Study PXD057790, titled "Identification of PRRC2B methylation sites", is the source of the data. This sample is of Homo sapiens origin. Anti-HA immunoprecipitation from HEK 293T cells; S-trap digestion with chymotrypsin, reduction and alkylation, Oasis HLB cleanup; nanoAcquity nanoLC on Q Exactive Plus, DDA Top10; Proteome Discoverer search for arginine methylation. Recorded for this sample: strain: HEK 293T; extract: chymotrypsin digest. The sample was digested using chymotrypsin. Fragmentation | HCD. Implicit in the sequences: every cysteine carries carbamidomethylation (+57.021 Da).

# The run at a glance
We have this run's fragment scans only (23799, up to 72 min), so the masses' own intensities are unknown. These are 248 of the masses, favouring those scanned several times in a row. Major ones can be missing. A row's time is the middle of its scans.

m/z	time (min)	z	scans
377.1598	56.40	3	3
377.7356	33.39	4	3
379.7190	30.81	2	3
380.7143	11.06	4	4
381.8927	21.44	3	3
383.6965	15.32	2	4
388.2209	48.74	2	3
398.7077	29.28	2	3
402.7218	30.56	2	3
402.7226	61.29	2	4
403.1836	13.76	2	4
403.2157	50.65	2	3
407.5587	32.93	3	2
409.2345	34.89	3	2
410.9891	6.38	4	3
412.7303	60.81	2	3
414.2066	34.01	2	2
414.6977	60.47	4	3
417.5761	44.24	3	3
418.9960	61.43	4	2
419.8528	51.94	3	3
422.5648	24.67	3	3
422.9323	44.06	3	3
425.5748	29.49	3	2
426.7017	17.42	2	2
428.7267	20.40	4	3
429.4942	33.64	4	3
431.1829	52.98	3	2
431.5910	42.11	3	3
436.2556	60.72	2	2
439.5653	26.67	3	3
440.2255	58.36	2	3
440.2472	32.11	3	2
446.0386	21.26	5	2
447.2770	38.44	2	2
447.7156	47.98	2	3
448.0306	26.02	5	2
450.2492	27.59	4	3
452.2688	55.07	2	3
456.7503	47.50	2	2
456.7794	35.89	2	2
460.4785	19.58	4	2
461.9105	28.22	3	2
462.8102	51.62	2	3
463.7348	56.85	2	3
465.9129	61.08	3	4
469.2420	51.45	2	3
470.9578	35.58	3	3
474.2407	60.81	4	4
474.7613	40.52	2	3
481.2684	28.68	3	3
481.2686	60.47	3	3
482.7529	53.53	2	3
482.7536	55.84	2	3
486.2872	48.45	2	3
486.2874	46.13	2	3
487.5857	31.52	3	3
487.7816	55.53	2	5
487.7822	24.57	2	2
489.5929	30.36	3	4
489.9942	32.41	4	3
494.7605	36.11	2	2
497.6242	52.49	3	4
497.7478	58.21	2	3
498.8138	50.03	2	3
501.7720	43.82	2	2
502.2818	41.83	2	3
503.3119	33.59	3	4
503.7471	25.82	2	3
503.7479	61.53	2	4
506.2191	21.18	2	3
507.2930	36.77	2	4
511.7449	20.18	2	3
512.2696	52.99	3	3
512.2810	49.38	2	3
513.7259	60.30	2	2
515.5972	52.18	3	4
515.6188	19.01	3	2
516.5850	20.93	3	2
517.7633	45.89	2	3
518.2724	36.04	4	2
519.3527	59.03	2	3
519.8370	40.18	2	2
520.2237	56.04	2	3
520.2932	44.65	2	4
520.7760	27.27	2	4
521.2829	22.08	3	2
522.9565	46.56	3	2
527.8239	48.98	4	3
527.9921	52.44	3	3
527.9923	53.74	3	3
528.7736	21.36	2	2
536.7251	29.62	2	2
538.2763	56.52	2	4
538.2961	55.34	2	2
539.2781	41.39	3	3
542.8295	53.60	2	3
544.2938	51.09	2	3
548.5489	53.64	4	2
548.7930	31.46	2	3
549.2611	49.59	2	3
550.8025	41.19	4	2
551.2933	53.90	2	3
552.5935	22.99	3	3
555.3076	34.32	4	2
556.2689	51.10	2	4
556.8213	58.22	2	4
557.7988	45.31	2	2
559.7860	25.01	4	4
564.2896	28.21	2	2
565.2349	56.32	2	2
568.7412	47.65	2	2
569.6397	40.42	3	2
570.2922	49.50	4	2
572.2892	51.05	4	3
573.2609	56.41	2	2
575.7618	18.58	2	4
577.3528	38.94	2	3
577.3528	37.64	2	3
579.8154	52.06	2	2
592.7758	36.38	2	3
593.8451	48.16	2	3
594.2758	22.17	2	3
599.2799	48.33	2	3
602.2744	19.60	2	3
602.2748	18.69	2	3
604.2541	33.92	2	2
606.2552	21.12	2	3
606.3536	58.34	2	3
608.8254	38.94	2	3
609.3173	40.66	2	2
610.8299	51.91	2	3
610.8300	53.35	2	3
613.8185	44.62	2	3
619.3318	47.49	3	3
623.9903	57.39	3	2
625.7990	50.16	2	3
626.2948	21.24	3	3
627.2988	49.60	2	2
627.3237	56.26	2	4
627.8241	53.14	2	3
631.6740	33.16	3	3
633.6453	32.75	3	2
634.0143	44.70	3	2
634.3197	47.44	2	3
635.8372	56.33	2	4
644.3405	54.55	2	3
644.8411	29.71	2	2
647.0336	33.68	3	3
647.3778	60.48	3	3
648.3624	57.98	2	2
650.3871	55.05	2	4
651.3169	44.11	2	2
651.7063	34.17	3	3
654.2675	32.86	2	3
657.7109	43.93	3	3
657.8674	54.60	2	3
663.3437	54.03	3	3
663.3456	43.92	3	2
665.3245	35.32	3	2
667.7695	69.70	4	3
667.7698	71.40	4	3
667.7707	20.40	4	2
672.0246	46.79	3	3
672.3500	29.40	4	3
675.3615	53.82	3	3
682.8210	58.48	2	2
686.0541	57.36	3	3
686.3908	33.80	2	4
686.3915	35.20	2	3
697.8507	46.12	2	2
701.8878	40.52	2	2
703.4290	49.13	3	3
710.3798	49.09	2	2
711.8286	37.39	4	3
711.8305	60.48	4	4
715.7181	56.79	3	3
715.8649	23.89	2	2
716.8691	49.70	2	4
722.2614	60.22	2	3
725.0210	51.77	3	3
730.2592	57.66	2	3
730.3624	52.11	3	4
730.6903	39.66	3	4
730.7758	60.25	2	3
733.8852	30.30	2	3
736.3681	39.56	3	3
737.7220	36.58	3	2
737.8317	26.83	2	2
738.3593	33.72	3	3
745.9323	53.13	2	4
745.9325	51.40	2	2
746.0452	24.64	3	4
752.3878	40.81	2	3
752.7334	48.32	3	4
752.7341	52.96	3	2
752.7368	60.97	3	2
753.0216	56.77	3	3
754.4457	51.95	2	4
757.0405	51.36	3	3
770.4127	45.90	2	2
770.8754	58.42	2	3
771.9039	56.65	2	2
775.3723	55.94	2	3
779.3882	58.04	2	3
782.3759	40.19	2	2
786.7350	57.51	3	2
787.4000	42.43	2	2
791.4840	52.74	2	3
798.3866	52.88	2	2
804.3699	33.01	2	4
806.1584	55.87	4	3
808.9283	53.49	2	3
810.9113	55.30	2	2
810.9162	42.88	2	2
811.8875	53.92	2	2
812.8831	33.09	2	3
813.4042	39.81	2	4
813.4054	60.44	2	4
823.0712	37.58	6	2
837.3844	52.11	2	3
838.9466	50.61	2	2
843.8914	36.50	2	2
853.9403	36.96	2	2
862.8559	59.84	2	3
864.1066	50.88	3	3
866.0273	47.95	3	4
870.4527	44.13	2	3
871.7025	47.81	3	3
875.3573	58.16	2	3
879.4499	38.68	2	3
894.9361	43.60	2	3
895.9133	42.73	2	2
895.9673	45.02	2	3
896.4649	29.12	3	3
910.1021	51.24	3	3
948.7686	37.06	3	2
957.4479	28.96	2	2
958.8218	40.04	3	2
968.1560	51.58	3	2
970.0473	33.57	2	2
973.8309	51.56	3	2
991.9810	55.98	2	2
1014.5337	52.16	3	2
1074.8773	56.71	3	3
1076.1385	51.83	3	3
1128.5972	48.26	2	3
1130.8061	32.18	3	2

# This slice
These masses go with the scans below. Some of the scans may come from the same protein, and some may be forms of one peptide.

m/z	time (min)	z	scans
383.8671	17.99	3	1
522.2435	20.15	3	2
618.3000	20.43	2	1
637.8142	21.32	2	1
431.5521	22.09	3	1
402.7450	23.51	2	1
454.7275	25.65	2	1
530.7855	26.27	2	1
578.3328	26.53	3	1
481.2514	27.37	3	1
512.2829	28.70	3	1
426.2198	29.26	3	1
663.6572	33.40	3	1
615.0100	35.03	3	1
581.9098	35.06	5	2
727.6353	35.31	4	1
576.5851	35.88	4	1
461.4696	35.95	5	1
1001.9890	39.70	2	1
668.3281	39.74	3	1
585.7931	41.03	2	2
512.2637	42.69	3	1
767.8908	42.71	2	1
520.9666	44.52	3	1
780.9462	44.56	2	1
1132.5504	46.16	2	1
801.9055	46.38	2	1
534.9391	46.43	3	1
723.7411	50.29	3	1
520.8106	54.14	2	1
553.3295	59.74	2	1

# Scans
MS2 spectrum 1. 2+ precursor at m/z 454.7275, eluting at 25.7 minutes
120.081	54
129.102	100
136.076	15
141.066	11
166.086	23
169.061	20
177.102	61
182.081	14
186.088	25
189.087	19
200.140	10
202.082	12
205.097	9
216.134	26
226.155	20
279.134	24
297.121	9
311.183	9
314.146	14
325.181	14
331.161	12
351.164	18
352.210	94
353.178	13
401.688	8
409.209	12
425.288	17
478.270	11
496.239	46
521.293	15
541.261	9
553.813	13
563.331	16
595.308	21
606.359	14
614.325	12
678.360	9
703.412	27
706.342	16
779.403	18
Possible peptides:
1) ANQVSKDF - 99%
Source protein: Nucleolar RNA helicase 2 (DDX21, Q9NR30)
Fragment ions: Imm-F at 120.081, y1 at 166.086, b2-NH3 at 169.061, b2 at 186.088, b3-NH3 at 297.121, b3 at 314.146, int. SKD at 331.161, y6-H2O++ at 353.178, y3 at 409.209, y4 at 496.239, y5 at 595.308, y6-NH3 at 706.342

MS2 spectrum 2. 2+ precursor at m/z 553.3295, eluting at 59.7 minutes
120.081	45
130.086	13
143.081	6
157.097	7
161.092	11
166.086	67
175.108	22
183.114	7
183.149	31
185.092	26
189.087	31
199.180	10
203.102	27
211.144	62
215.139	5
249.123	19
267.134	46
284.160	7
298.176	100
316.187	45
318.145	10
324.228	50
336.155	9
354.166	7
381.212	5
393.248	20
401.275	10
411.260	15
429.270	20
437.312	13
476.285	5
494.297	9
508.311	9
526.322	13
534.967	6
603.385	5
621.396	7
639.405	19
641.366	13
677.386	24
Possible peptides:
1) TTLIPILSTF - 99%
Source protein: Sigma intracellular receptor 2 (TMEM97, Q5BJF2)
Fragment ions: Imm-F at 120.081, int. ST-CO at 161.092, y1 at 166.086, a2 at 175.108, int. IP-CO at 183.149, b2-H2O at 185.092, int. ST at 189.087, b2 at 203.102, int. IP at 211.144, int. TL at 215.139, y2-H2O at 249.123, y2 at 267.134, b3-H2O at 298.176, b3 at 316.187, int. LIP at 324.228, y3-H2O at 336.155, y3 at 354.166, a4 at 401.275, b4-H2O at 411.260, b4 at 429.270, int. LIPI at 437.312, b5-H2O at 508.311, b5 at 526.322, b6-H2O at 621.396, b6 at 639.405, y6 at 677.386

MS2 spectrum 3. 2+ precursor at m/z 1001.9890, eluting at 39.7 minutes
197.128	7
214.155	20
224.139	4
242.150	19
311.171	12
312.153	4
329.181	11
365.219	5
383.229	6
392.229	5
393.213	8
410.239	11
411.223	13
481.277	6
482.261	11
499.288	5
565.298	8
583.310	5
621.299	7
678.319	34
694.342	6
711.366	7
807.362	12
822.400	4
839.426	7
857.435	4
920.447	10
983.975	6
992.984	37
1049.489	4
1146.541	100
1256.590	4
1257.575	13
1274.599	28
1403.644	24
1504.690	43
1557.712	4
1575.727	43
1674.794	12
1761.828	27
Possible peptides:
1) QLSVATEQPELEGPREGY - 99%
Source protein: Nucleolar RNA helicase 2 (DDX21, Q9NR30)
Fragment ions: a2 at 214.155, b2-H2O at 224.139, b2 at 242.150, b3-H2O at 311.171, b3-NH3 at 312.153, b3 at 329.181, b4-H2O at 410.239, b4-NH3 at 411.223, b5-H2O at 481.277, b5-NH3 at 482.261, b5 at 499.288, b6-NH3 at 583.310, y5 at 621.299, y6 at 678.319, b7-H2O at 711.366, y7 at 807.362, b8-H2O at 839.426, b8 at 857.435, y8 at 920.447, p-H2O++ at 992.984, y9 at 1049.489, y10 at 1146.541, y11-H2O at 1256.590, y11-NH3 at 1257.575, y11 at 1274.599, y12 at 1403.644, y13 at 1504.690, y14-H2O at 1557.712, y14 at 1575.727, y15 at 1674.794, y16 at 1761.828

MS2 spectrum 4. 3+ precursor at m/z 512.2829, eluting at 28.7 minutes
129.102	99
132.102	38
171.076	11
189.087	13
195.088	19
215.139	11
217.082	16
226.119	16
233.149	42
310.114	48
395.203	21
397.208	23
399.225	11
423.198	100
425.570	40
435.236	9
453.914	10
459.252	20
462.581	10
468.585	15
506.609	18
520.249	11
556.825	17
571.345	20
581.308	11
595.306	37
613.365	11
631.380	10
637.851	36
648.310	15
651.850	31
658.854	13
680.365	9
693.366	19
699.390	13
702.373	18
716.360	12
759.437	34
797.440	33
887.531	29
Possible peptides:
1) HGDIPQKQREITL - 99%
Source protein: Nucleolar RNA helicase 2 (DDX21, Q9NR30)
Fragment ions: y1 at 132.102, b2 at 195.088, y2-H2O at 215.139, int. PQ at 226.119, y2 at 233.149, b3 at 310.114, a4 at 395.203, b4 at 423.198, p-NH3+++ at 506.609, b5 at 520.249, y9++ at 556.825, b10++ at 595.306, y10++ at 613.365, y5 at 631.380, b6 at 648.310, b11++ at 651.850, b12-H2O++ at 693.366, y12++ at 699.390, b12++ at 702.373, y6 at 759.437, y7 at 887.531

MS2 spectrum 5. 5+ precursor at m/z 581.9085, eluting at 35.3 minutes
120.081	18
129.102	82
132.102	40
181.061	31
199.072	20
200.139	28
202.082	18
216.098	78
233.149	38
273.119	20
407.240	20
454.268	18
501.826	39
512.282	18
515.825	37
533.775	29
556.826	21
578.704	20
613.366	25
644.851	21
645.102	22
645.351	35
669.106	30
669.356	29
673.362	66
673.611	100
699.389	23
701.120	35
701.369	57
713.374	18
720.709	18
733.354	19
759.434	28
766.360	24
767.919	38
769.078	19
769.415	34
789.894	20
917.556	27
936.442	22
Relative to scan 4, the neutral mass is about 1370.68 Da heavier. Recurring here: scan 4's y1, y2, y6, y9++, y10++ and y12++.
Possible peptides:
1) SQNSAIKQDAQSLHGDIPQKQREITL - 90%
Source protein: Nucleolar RNA helicase 2 (DDX21, Q9NR30)
Fragment ions: y1 at 132.102, b2-NH3 at 199.072, b2 at 216.098, y2 at 233.149, int. NSA at 273.119, y13+++ at 512.282, y9++ at 556.826, y10++ at 613.366, y17+++ at 645.351, y12++ at 699.389, y6 at 759.434, y13++ at 767.919, y20+++ at 769.078, y20+++ isotope at 769.415

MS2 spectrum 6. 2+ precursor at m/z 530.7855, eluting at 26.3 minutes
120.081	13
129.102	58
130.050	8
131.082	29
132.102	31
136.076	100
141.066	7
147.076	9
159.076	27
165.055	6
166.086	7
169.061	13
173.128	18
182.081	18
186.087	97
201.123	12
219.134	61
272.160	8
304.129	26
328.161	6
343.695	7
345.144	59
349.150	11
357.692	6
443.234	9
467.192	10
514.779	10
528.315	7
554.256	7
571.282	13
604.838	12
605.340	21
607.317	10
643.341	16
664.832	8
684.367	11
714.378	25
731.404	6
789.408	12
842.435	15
Possible peptides:
1) SAIKQDAQSL - 99%
Source protein: Nucleolar RNA helicase 2 (DDX21, Q9NR30)
Fragment ions: a2 at 131.082, y1 at 132.102, b2-H2O at 141.066, b2 at 159.076, y2-H2O at 201.123, y2 at 219.134, b3 at 272.160, b7++ at 357.692, y8-NH3++ at 443.234, b5 at 528.315, b6 at 643.341, b7 at 714.378, y7 at 789.408, b8 at 842.435

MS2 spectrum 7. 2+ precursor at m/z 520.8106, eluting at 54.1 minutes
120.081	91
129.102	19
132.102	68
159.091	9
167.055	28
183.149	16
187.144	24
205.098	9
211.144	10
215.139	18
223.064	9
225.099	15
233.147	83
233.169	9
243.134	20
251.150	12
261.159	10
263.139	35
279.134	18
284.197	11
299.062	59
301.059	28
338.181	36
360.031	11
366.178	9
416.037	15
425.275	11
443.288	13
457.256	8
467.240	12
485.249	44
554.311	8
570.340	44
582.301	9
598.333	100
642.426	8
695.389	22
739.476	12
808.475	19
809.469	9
Possible peptides:
1) FLSHIPITL - 99%
Source protein: Sigma intracellular receptor 2 (TMEM97, Q5BJF2)
Fragment ions: Imm-F at 120.081, y1 at 132.102, int. IP-CO at 183.149, int. IP at 211.144, y2-H2O at 215.139, int. SH at 225.099, y2 at 233.147, a2 at 233.169, b4++ at 243.134, int. HI at 251.150, b2 at 261.159, int. LSH at 338.181, y4-H2O at 425.275, y4 at 443.288, a4 at 457.256, b4-H2O at 467.240, b4 at 485.249, a5 at 570.340, b5 at 598.333, b6 at 695.389, b7 at 808.475

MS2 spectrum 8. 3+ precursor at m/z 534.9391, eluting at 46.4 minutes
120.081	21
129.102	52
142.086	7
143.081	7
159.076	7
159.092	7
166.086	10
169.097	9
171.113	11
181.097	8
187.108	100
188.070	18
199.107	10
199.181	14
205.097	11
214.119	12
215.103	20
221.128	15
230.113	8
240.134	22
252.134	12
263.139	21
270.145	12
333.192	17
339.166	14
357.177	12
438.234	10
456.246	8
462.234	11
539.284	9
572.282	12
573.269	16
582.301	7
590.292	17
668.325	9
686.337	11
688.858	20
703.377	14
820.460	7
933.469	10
Possible peptides:
1) DVPTASVTEIQEKW - 99%
Source protein: Nucleolar RNA helicase 2 (DDX21, Q9NR30)
Fragment ions: Imm-W at 159.092, a2 at 187.108, y1 at 205.097, b2 at 215.103, int. PTA-H2O at 252.134, int. PTA at 270.145, y2 at 333.192, int. PTAS at 357.177, int. PTASV at 456.246, y3 at 462.234, y4-H2O at 572.282, y4-NH3 at 573.269, y4 at 590.292, y12-NH3++ at 686.337, y5 at 703.377, y7 at 933.469

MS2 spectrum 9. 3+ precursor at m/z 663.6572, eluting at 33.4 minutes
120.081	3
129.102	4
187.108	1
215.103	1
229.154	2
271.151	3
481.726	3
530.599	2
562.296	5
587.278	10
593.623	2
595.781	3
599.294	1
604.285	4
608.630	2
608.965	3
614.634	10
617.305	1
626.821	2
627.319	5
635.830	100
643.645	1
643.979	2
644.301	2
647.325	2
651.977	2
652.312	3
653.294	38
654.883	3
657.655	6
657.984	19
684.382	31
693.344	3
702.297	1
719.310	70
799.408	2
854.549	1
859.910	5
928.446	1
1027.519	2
Possible peptides:
1) LRQCKVIDEQDEDEVL - 35%
Source protein: Caspase recruitment domain-containing protein 11 (CARD11, Q9BXL7), if the peptide is right
Fragment ions: y5 at 604.285, b10-H2O++ at 626.821, b10-NH3++ at 627.319, b10++ at 635.830, p-H2O+++ at 657.655, p-NH3+++ at 657.984, b11++ at 693.344, y6 at 719.310

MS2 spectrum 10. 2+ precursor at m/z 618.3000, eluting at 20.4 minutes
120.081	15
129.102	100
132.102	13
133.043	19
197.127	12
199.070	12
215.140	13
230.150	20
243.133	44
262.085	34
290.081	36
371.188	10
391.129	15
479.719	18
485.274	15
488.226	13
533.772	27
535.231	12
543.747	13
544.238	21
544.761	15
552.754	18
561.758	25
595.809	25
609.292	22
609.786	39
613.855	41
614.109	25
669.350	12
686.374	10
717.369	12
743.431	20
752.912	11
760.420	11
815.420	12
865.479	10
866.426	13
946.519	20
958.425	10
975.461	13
Possible peptides:
1) CETKKEAQEL - 99%
Source protein: Nucleolar RNA helicase 2 (DDX21, Q9NR30)
Fragment ions: y1 at 132.102, a1 at 133.043, int. TK at 230.150, y2-H2O at 243.133, a2 at 262.085, b2 at 290.081, y3-H2O at 371.188, b3 at 391.129, b8-NH3++ at 479.719, b8++ at 488.226, b9-H2O++ at 543.747, b9-NH3++ at 544.238, b9++ at 552.754, p-H2O++ at 609.292, p-NH3++ at 609.786, y6 at 717.369, y8 at 946.519, b8-NH3 at 958.425, b8 at 975.461

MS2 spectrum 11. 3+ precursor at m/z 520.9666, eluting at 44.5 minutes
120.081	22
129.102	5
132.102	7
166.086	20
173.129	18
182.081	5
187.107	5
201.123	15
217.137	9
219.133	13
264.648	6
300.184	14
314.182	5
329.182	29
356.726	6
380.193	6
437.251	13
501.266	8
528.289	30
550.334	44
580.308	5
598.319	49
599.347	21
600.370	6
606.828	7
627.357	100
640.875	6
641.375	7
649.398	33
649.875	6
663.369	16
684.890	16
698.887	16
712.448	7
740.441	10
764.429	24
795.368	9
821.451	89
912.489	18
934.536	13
Possible peptides:
1) TQRAAVIGDVIRVY - 99%
Source protein: Nucleolar RNA helicase 2 (DDX21, Q9NR30)
Fragment ions: y1 at 182.081, b5++ at 264.648, b6++ at 314.182, y3 at 437.251, b5 at 528.289, y4 at 550.334, b6 at 627.357, b12++ at 640.875, b12++ isotope at 641.375, y5 at 649.398, a7 at 712.448, b7 at 740.441, y6 at 764.429, y7 at 821.451, b9 at 912.489, y8 at 934.536

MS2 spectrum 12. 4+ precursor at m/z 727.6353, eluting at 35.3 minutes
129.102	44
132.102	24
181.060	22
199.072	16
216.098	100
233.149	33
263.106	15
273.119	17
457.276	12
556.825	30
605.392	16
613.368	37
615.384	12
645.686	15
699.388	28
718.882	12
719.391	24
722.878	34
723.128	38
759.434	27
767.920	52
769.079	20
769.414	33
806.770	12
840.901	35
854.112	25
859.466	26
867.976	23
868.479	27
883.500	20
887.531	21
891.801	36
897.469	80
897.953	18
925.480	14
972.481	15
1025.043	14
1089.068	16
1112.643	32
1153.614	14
Possible peptides:
1) SQNSAIKQDAQSLHGDIPQKQREITL picked at isotope +2 - 99%
Source protein: Nucleolar RNA helicase 2 (DDX21, Q9NR30)
Fragment ions: y1 at 132.102, b2-NH3 at 199.072, b2 at 216.098, y2 at 233.149, int. NSA at 273.119, y9++ at 556.825, y10++ at 613.368, y12++ at 699.388, p-NH3++++ at 722.878, p-NH3++++ isotope at 723.128, y6 at 759.434, y13++ at 767.920, y20+++ at 769.079, y20+++ isotope at 769.414, y21+++ at 806.770, b16++ at 840.901, y23+++ at 859.466, y15++ at 867.976, y15++ isotope at 868.479, y7 at 887.531, b24+++ at 891.801, y24+++ at 897.469, b25+++ at 925.480, b9 at 972.481, y18++ at 1025.043, y19++ at 1089.068, y9 at 1112.643

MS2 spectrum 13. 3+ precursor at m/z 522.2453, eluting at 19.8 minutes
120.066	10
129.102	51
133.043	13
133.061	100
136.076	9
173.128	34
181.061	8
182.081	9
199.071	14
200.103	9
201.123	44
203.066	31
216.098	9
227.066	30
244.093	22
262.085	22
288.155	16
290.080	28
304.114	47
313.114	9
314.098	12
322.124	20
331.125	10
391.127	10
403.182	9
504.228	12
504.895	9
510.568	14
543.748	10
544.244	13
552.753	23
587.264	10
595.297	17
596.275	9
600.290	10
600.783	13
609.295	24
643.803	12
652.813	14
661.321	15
Compared with scan 10, this peptide measures about 329.13 Da heavier. Recurring here: that scan's b2, b3 and b9++.
Possible peptides:
1) CETKKEAQELSQN - 99%
Source protein: Nucleolar RNA helicase 2 (DDX21, Q9NR30)
Fragment ions: a1 at 133.043, y1 at 133.061, int. LS-CO at 173.128, int. AQ at 200.103, int. LS at 201.123, int. SQ at 216.098, y2-NH3 at 244.093, a2 at 262.085, b2 at 290.080, y3-NH3 at 331.125, b3 at 391.127, b9-H2O++ at 543.748, b9-NH3++ at 544.244, b9++ at 552.753, b10-H2O++ at 600.290, b10-NH3++ at 600.783, b10++ at 609.295, b11-H2O++ at 643.803, b11++ at 652.813

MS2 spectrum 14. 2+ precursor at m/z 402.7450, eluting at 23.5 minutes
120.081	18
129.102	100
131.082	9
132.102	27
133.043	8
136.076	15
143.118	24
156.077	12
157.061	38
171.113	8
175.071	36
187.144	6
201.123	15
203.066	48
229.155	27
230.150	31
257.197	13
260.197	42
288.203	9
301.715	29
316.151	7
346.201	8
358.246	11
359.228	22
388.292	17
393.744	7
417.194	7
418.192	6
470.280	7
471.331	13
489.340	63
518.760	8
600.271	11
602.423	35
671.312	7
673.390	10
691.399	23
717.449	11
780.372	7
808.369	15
Possible peptides:
1) SDITKKL - 98%
Source protein: Nucleolar RNA helicase 2 (DDX21, Q9NR30)
Fragment ions: y1 at 132.102, a2 at 175.071, b2 at 203.066, int. TK at 230.150, int. KK at 257.197, y2 at 260.197, y5++ at 301.715, b3 at 316.151, int. TKK at 358.246, y6++ at 359.228, y3 at 388.292, p-H2O++ at 393.744, b4 at 417.194, y4-H2O at 471.331, y4 at 489.340, y5 at 602.423, b6 at 673.390, y6 at 717.449

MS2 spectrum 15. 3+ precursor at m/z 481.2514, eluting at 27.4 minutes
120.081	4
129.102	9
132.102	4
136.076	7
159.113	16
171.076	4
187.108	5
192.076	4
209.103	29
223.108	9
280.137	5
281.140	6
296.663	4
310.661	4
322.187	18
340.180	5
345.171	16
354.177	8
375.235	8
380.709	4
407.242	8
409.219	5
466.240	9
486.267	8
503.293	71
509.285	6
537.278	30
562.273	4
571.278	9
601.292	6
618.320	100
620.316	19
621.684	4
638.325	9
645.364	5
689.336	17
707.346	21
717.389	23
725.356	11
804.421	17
Possible peptides:
1) AHISGATSVDQRSL - 99%
Source protein: Nucleolar RNA helicase 2 (DDX21, Q9NR30)
Fragment ions: y1 at 132.102, int. SV-CO at 159.113, int. SV at 187.108, b2 at 209.103, b7-H2O++ at 310.661, b3 at 322.187, b8-H2O++ at 354.177, y3 at 375.235, b4 at 409.219, b5 at 466.240, y4-NH3 at 486.267, y4 at 503.293, a6 at 509.285, b6 at 537.278, y5-NH3 at 601.292, y5 at 618.320, b7-H2O at 620.316, b7 at 638.325, b8-H2O at 707.346, y6 at 717.389, b8 at 725.356, y7 at 804.421

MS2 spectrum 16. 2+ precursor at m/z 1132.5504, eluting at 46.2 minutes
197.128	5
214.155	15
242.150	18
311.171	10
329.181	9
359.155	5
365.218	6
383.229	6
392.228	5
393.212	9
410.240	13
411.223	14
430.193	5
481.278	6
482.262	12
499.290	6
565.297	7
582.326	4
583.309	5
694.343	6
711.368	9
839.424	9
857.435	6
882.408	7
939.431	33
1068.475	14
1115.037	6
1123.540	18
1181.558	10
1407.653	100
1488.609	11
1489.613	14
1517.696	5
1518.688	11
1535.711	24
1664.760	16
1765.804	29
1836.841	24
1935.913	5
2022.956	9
Against scan 3, this peptide measures about 261.12 Da heavier. Recurring here: that scan's b2, b3, b5 and b8. Moved by the same mass: scan 3's y5 to 882.408 (y8 here), y6 to 939.431 (y9 here), y7 to 1068.475 (y10 here), y8 to 1181.558 (y11 here), y10 to 1407.653 (y13 here).
Possible peptides:
1) QLSVATEQPELEGPREGYGGF - 99%
Source protein: Nucleolar RNA helicase 2 (DDX21, Q9NR30)
Fragment ions: a2 at 214.155, b2 at 242.150, b3-H2O at 311.171, b3 at 329.181, int. TEQ at 359.155, b4-H2O at 410.240, b4-NH3 at 411.223, int. ATEQ at 430.193, b5-H2O at 481.278, b5-NH3 at 482.262, b5 at 499.290, b6-H2O at 582.326, b6-NH3 at 583.309, b7-H2O at 711.368, b8-H2O at 839.424, b8 at 857.435, y8 at 882.408, y9 at 939.431, y10 at 1068.475, p-H2O++ at 1123.540, y11 at 1181.558, y13 at 1407.653, y14-H2O at 1517.696, y14-NH3 at 1518.688, y14 at 1535.711, y15 at 1664.760, y16 at 1765.804, y17 at 1836.841, y18 at 1935.913, y19 at 2022.956

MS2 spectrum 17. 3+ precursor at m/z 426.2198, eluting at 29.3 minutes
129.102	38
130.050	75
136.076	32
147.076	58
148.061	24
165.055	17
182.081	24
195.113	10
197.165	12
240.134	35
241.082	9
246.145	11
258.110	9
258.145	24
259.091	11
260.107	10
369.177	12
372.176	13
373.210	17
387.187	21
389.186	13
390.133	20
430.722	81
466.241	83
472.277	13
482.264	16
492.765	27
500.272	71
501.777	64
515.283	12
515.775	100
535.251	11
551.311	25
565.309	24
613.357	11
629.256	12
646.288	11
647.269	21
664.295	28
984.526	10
Possible peptides:
1) KEELIEKMQE - 99%
Source protein: Ribosomal protein uL24-like (RPL26L1, Q9UNX3)
Fragment ions: y1-H2O at 130.050, y1 at 148.061, b2-H2O at 240.134, y2-H2O at 258.110, b2 at 258.145, y2-NH3 at 259.091, int. MQ at 260.107, b3-H2O at 369.177, int. EEL at 372.176, b3 at 387.187, int. EKM at 389.186, y3-NH3 at 390.133, a4 at 472.277, b4-H2O at 482.264, b8-NH3++ at 492.765, b4 at 500.272, y4 at 535.251, b5 at 613.357, y5-H2O at 646.288, y5-NH3 at 647.269, y5 at 664.295

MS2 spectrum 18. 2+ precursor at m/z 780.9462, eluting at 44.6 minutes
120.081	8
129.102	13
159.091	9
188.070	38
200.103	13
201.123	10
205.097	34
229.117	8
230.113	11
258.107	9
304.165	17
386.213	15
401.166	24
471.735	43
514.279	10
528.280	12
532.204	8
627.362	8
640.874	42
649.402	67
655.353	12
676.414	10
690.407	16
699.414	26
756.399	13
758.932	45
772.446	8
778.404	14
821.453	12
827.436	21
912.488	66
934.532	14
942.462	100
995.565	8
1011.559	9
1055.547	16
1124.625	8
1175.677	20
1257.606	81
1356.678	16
Same neutral mass as scan 11, at another charge and at about the same time. The peaks in common include that scan's b6, b9, b12++, y5, y7 and y8.
Possible peptides:
1) TQRAAVIGDVIRVY - 99%
Source protein: Nucleolar RNA helicase 2 (DDX21, Q9NR30)
Fragment ions: b2 at 230.113, b3 at 386.213, b6 at 627.362, b12++ at 640.874, y5 at 649.402, b13++ at 690.407, y7 at 821.453, b9 at 912.488, y8 at 934.532, b10 at 1011.559, y11 at 1175.677

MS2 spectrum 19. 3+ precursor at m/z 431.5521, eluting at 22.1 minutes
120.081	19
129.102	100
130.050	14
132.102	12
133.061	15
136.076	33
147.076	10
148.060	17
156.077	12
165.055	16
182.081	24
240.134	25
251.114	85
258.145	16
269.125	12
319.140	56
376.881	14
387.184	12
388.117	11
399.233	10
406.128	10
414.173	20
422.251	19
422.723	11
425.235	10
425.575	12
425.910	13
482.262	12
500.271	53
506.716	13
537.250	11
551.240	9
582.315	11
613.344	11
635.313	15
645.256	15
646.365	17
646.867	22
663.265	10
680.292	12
Compared with scan 17, this peptide measures about 16.00 Da heavier. The peaks in common include scan 17's b2, b3, b4, b5 and y1. Shifted by that mass: scan 17's y4 to 551.240, y5 to 680.292.
Possible peptides:
1) KEELIEKM[Oxidation]QE - 99%
Source protein: Ribosomal protein uL24-like (RPL26L1, Q9UNX3)
Fragment ions: y1-H2O at 130.050, y1 at 148.060, b2-H2O at 240.134, b2 at 258.145, b3 at 387.184, y3-NH3 at 406.128, b4-H2O at 482.262, b4 at 500.271, y4 at 551.240, b5 at 613.344, y5-NH3 at 663.265, y5 at 680.292

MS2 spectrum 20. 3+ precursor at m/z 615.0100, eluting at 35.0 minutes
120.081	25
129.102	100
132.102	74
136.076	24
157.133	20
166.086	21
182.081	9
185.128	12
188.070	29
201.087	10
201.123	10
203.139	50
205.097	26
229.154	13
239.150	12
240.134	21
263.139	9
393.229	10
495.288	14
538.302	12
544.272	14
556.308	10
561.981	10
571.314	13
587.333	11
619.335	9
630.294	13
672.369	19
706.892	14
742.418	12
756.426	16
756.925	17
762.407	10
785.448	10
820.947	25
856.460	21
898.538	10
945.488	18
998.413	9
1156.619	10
Possible peptides:
1) KQSAEKLIEEKGAVEAL - 99%
Source protein: Nucleolar RNA helicase 2 (DDX21, Q9NR30)
Fragment ions: b2-H2O++ at 120.081, y1 at 132.102, y2-H2O at 185.128, int. AE at 201.087, y2 at 203.139, b2-H2O at 239.150, b2-NH3 at 240.134, b7++ at 393.229, b5 at 544.272, b6 at 672.369, b13++ at 706.892, b14++ at 756.426, b14++ isotope at 756.925, b7 at 785.448, b15++ at 820.947, b16++ at 856.460, b8 at 898.538, y9 at 945.488, b10 at 1156.619

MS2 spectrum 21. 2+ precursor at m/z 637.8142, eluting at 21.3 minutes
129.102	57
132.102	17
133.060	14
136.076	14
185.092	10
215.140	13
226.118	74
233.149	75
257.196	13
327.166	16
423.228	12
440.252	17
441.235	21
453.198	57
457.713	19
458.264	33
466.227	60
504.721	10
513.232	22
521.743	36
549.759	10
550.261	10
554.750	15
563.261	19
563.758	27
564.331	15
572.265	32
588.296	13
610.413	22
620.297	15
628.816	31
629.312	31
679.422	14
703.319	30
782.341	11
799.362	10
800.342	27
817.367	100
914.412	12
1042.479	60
Possible peptides:
1) KKDSEDNPQTL - 99%
Source protein: Nucleolar RNA helicase 2 (DDX21, Q9NR30)
Fragment ions: y1 at 132.102, y2-H2O at 215.140, int. PQ at 226.118, y2 at 233.149, b2 at 257.196, int. PQT at 327.166, y4-H2O at 440.252, y4-NH3 at 441.235, b8++ at 457.713, y4 at 458.264, b9-NH3++ at 513.232, b9++ at 521.743, b10-H2O++ at 563.261, b10-NH3++ at 563.758, b10++ at 572.265, b5 at 588.296, p-H2O++ at 628.816, p-NH3++ at 629.312, b6 at 703.319, b7-H2O at 799.362, b7-NH3 at 800.342, b7 at 817.367, b8 at 914.412, b9 at 1042.479

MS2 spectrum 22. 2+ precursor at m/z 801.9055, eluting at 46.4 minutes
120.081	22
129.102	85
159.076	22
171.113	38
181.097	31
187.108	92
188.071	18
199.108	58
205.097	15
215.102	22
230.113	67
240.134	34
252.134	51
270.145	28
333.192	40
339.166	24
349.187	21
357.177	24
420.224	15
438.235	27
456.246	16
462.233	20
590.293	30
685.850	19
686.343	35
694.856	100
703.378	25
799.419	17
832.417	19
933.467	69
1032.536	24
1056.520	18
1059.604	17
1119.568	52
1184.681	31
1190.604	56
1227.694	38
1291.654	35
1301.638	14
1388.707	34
The same neutral mass as scan 8, at another charge and at about the same time. Recurring here: that scan's b2, y1, y2, y3, y4, y5 and y7.
Possible peptides:
1) DVPTASVTEIQEKW - 99%
Source protein: Nucleolar RNA helicase 2 (DDX21, Q9NR30)
Fragment ions: int. AS at 159.076, int. PT-CO at 171.113, int. PT-H2O at 181.097, a2 at 187.108, int. PT at 199.108, y1 at 205.097, b2 at 215.102, int. PTA-H2O at 252.134, int. PTA at 270.145, y2 at 333.192, int. PTAS at 357.177, int. PTASV at 456.246, y3 at 462.233, y4 at 590.293, y12-H2O++ at 685.850, y12++ at 694.856, y5 at 703.378, y6 at 832.417, y7 at 933.467, y8 at 1032.536, y9 at 1119.568, y10 at 1190.604, y11 at 1291.654, y12 at 1388.707

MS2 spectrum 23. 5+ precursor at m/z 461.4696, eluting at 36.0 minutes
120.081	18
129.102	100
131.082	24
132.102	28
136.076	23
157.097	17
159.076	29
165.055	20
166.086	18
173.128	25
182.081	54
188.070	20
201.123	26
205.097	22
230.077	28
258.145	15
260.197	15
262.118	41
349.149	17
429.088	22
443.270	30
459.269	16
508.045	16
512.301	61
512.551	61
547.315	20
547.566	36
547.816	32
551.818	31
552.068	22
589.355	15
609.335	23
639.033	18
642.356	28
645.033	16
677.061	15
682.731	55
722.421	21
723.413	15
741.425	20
Possible peptides:
1) VGTPGRIKDHIQNGKLDLTKL - 90%
Source protein: Nucleolar RNA helicase 2 (DDX21, Q9NR30)
Fragment ions: a2 at 129.102, y1 at 132.102, b2 at 157.097, b3 at 258.145, y2 at 260.197, y5 at 589.355, y18+++ at 682.731

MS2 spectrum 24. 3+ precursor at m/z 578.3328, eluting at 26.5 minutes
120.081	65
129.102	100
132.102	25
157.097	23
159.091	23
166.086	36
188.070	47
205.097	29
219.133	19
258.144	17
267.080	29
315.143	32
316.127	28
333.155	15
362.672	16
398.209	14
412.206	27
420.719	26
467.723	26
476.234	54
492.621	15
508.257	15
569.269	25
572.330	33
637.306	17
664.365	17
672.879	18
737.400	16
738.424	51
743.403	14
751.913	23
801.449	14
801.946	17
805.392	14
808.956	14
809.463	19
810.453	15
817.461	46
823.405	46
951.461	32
Against scan 23, the neutral mass is about 570.34 Da lighter. The peaks in common include scan 23's b2, b3 and y1. Moved by the same mass, divided by the ion's charge: scan 23's y18+++ to 492.621 (y13+++ here).
Possible peptides:
1) VGTPGRIKDHIQNGKL - 90%
Source protein: Nucleolar RNA helicase 2 (DDX21, Q9NR30)
Fragment ions: a2 at 129.102, y1 at 132.102, b2 at 157.097, b3 at 258.144, y13+++ at 492.621, p-H2O+++ at 572.330, b14++ at 737.400, y13++ at 738.424, b15++ at 801.449, b15++ isotope at 801.946, y7 at 809.463, y15++ at 817.461

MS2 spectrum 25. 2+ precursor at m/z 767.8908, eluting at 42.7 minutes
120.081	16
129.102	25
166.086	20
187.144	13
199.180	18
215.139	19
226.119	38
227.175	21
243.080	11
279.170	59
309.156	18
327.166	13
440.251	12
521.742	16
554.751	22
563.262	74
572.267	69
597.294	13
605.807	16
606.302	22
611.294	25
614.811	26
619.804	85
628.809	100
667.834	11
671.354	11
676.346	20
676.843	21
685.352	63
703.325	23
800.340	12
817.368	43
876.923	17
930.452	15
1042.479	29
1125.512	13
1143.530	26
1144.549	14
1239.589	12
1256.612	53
Against scan 21, this peptide measures about 260.15 Da heavier. Shared peaks include scan 21's b6, b7, b9, b9++ and b10++.
Possible peptides:
1) KKDSEDNPQTLLF - 99%
Source protein: Nucleolar RNA helicase 2 (DDX21, Q9NR30)
Fragment ions: Imm-F at 120.081, y1 at 166.086, int. TL-CO at 187.144, int. LL-CO at 199.180, int. TL at 215.139, int. PQ at 226.119, int. LL at 227.175, y2 at 279.170, int. PQT-H2O at 309.156, int. PQT at 327.166, int. PQTL at 440.251, b9++ at 521.742, b10-H2O++ at 563.262, b10++ at 572.267, b11-H2O++ at 619.804, b11++ at 628.809, b12-H2O++ at 676.346, b12-NH3++ at 676.843, b12++ at 685.352, b6 at 703.325, b7-NH3 at 800.340, b7 at 817.368, y8-NH3 at 930.452, b9 at 1042.479, b10-H2O at 1125.512, b10 at 1143.530, b11-NH3 at 1239.589, b11 at 1256.612

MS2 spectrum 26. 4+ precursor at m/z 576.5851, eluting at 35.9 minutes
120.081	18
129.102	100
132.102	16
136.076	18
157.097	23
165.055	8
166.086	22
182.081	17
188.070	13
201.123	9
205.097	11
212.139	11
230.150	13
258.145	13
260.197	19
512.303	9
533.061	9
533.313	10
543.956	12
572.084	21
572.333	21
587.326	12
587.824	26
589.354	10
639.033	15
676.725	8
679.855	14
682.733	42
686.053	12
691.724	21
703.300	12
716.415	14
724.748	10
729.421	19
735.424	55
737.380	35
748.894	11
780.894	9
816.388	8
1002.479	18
The same neutral mass as scan 23, at another charge and at about the same time. The peaks in common include scan 23's b2, b3, y1, y2, y5 and y18+++.
Possible peptides:
1) VGTPGRIKDHIQNGKLDLTKL - 90%
Source protein: Nucleolar RNA helicase 2 (DDX21, Q9NR30)
Fragment ions: a2 at 129.102, y1 at 132.102, b2 at 157.097, a3 at 230.150, b3 at 258.145, y2 at 260.197, y18++++ at 512.303, p-H2O++++ at 572.084, b16+++ at 572.333, y5 at 589.354, y18+++ at 682.733, y19+++ at 716.415, b20+++ at 724.748, y20+++ at 735.424

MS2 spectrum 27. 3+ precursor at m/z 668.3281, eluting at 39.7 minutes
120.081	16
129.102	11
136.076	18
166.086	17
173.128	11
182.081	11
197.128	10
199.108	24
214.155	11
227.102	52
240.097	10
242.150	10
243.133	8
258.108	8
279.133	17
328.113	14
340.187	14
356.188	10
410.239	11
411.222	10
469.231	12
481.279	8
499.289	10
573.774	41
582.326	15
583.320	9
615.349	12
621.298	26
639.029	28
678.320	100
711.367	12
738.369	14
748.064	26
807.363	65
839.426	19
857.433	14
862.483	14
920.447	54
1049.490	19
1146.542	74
The same neutral mass as scan 3, in a different charge state and at about the same time. The peaks in common include that scan's b5, b8, y5, y6, y7, y8, y9 and y10.
Possible peptides:
1) QLSVATEQPELEGPREGY - 99%
Source protein: Nucleolar RNA helicase 2 (DDX21, Q9NR30)
Fragment ions: Imm-Y at 136.076, y1 at 182.081, int. PE-CO at 199.108, a2 at 214.155, int. PE at 227.102, int. EQ-H2O at 240.097, b2 at 242.150, int. EL at 243.133, int. EQ at 258.108, int. PEL at 340.187, b4-H2O at 410.239, b4-NH3 at 411.222, int. PELE at 469.231, b5-H2O at 481.279, b5 at 499.289, y10++ at 573.774, b6-H2O at 582.326, y5 at 621.298, y6 at 678.320, b7-H2O at 711.367, y7 at 807.363, b8-H2O at 839.426, b8 at 857.433, y8 at 920.447, y9 at 1049.490, y10 at 1146.542

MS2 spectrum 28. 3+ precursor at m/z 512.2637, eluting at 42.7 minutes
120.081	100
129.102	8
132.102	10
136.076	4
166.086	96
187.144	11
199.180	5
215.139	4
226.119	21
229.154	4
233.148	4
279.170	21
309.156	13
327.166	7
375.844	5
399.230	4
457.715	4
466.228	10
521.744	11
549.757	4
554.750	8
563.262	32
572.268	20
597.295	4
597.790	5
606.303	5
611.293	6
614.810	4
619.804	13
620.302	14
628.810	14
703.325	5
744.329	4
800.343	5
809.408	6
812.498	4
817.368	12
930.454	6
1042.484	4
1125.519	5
Same neutral mass as scan 25, at another charge and at about the same time. Shared peaks include scan 25's b6, b7, b9, b9++, b10++, b11++, y1 and y2.
Possible peptides:
1) KKDSEDNPQTLLF - 99%
Source protein: Nucleolar RNA helicase 2 (DDX21, Q9NR30)
Fragment ions: Imm-F at 120.081, b2++ at 129.102, y1 at 166.086, int. TL-CO at 187.144, int. TL at 215.139, int. PQ at 226.119, y2 at 279.170, int. PQT-H2O at 309.156, int. PQT at 327.166, b8++ at 457.715, b9++ at 521.744, b10-H2O++ at 563.262, b10++ at 572.268, b11-H2O++ at 619.804, b11-NH3++ at 620.302, b11++ at 628.810, b6 at 703.325, b7-NH3 at 800.343, b7 at 817.368, y8-NH3 at 930.454, b9 at 1042.484, b10-H2O at 1125.519

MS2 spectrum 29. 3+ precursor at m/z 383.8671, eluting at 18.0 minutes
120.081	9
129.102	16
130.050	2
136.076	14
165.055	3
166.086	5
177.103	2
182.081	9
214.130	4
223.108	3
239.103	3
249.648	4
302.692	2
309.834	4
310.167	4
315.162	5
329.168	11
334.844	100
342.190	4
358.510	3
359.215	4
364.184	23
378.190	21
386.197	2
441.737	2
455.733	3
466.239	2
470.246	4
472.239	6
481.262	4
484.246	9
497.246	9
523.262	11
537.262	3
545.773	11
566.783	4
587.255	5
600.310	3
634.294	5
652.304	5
Possible peptides:
1) RGQREGSRGF - 99%
Source protein: Nucleolar RNA helicase 2 (DDX21, Q9NR30)
Fragment ions: Imm-F at 120.081, y1 at 166.086, b2 at 214.130, y2 at 223.108, b4++ at 249.648, b3 at 342.190, p-NH3+++ at 378.190, b7++ at 386.197, b8-NH3++ at 455.733, y4 at 466.239, b4-NH3 at 481.262, b9-NH3++ at 484.246, y9++ at 497.246, y5 at 523.262, y6-H2O at 634.294, y6 at 652.304

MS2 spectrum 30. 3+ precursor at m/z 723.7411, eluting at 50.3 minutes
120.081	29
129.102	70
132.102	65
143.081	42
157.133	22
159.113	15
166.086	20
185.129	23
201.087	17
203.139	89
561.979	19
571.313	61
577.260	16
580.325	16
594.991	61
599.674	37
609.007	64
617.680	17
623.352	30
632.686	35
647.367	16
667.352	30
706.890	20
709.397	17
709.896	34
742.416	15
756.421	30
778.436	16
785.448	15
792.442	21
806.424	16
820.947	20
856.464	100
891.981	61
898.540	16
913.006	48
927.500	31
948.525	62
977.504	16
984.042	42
Against scan 20, this peptide measures about 326.19 Da heavier. The peaks in common include that scan's b7, b8, b13++, b14++, b15++, b16++, y1 and y2.
Possible peptides:
1) KQSAEKLIEEKGAVEALAAAL - 99%
Source protein: Nucleolar RNA helicase 2 (DDX21, Q9NR30)
Fragment ions: b2-H2O++ at 120.081, y1 at 132.102, y2-H2O at 185.129, y2 at 203.139, b13++ at 706.890, b14++ at 756.421, b7 at 785.448, b15++ at 820.947, b16++ at 856.464, b8 at 898.540, b17++ at 913.006, b18++ at 948.525, b19++ at 984.042

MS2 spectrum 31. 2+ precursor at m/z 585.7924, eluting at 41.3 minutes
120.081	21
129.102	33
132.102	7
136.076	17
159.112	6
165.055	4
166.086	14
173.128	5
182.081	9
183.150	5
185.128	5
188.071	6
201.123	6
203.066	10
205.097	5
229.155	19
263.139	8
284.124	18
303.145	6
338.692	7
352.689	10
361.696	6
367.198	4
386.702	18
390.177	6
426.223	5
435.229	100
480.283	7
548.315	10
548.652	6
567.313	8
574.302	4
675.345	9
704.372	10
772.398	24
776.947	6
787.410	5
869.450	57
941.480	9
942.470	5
Possible peptides:
1) DSVPPTAISHF - 99%
Source protein: Nucleolar RNA helicase 2 (DDX21, Q9NR30)
Fragment ions: Imm-F at 120.081, y1 at 166.086, int. IS-CO at 173.128, int. AI at 185.128, int. IS at 201.123, b2 at 203.066, b3-H2O at 284.124, y2 at 303.145, int. PPTA at 367.198, y7++ at 386.702, y3 at 390.177, y8-H2O++ at 426.223, y8++ at 435.229, int. PPTAI at 480.283, int. PPTAIS at 567.313, y5 at 574.302, y6 at 675.345, y7 at 772.398, y8 at 869.450

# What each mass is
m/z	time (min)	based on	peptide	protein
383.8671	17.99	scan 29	RGQREGSRGF	DDX21
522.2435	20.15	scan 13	CETKKEAQELSQN	DDX21
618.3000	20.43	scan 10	CETKKEAQEL	DDX21
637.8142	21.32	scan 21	KKDSEDNPQTL	DDX21
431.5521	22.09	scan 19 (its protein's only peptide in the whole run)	KEELIEKM[Oxidation]QE	RPL26L1 (rests on one peptide)
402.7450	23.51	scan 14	SDITKKL	DDX21
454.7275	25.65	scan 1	ANQVSKDF	DDX21
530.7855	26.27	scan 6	SAIKQDAQSL	DDX21
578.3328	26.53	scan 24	VGTPGRIKDHIQNGKL	DDX21
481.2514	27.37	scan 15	AHISGATSVDQRSL	DDX21
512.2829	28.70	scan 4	HGDIPQKQREITL	DDX21
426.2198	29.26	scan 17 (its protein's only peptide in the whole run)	KEELIEKMQE	RPL26L1 (rests on one peptide)
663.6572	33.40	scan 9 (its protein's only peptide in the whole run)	LRQCKVIDEQDEDEVL (only a guess)	CARD11, if the peptide is right (rests on one peptide)
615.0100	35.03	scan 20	KQSAEKLIEEKGAVEAL	DDX21
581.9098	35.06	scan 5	SQNSAIKQDAQSLHGDIPQKQREITL	DDX21
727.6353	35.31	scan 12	SQNSAIKQDAQSLHGDIPQKQREITL picked at isotope +2	DDX21
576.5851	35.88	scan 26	VGTPGRIKDHIQNGKLDLTKL	DDX21
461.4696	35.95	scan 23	VGTPGRIKDHIQNGKLDLTKL	DDX21
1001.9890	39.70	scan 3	QLSVATEQPELEGPREGY	DDX21
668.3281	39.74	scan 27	QLSVATEQPELEGPREGY	DDX21
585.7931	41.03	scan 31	DSVPPTAISHF	DDX21
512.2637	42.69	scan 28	KKDSEDNPQTLLF	DDX21
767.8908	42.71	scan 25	KKDSEDNPQTLLF	DDX21
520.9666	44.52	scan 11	TQRAAVIGDVIRVY	DDX21
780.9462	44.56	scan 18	TQRAAVIGDVIRVY	DDX21
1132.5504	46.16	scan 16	QLSVATEQPELEGPREGYGGF	DDX21
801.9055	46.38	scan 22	DVPTASVTEIQEKW	DDX21
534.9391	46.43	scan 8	DVPTASVTEIQEKW	DDX21
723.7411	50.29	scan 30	KQSAEKLIEEKGAVEALAAAL	DDX21
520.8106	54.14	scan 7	FLSHIPITL	TMEM97
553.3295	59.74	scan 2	TTLIPILSTF	TMEM97

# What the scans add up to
- Scans 1, 3, 4, 5, 6, 8, 10, 11, 12, 13, 14, 15, 16, 18, 20, 21, 22, 23, 24, 25, 26, 27, 28, 29, 30 and 31: 20 peptides of Nucleolar RNA helicase 2 (DDX21, Q9NR30). These scans cover residues 273-287, 313-333, 362-374, 421-434, 445-480, 584-629, 684-697 and 704-734 of its 783 residues.
- Scans 2 and 7: 2 peptides of Sigma intracellular receptor 2 (TMEM97, Q5BJF2). These scans cover residues 18-26 and 109-118 of its 176 residues.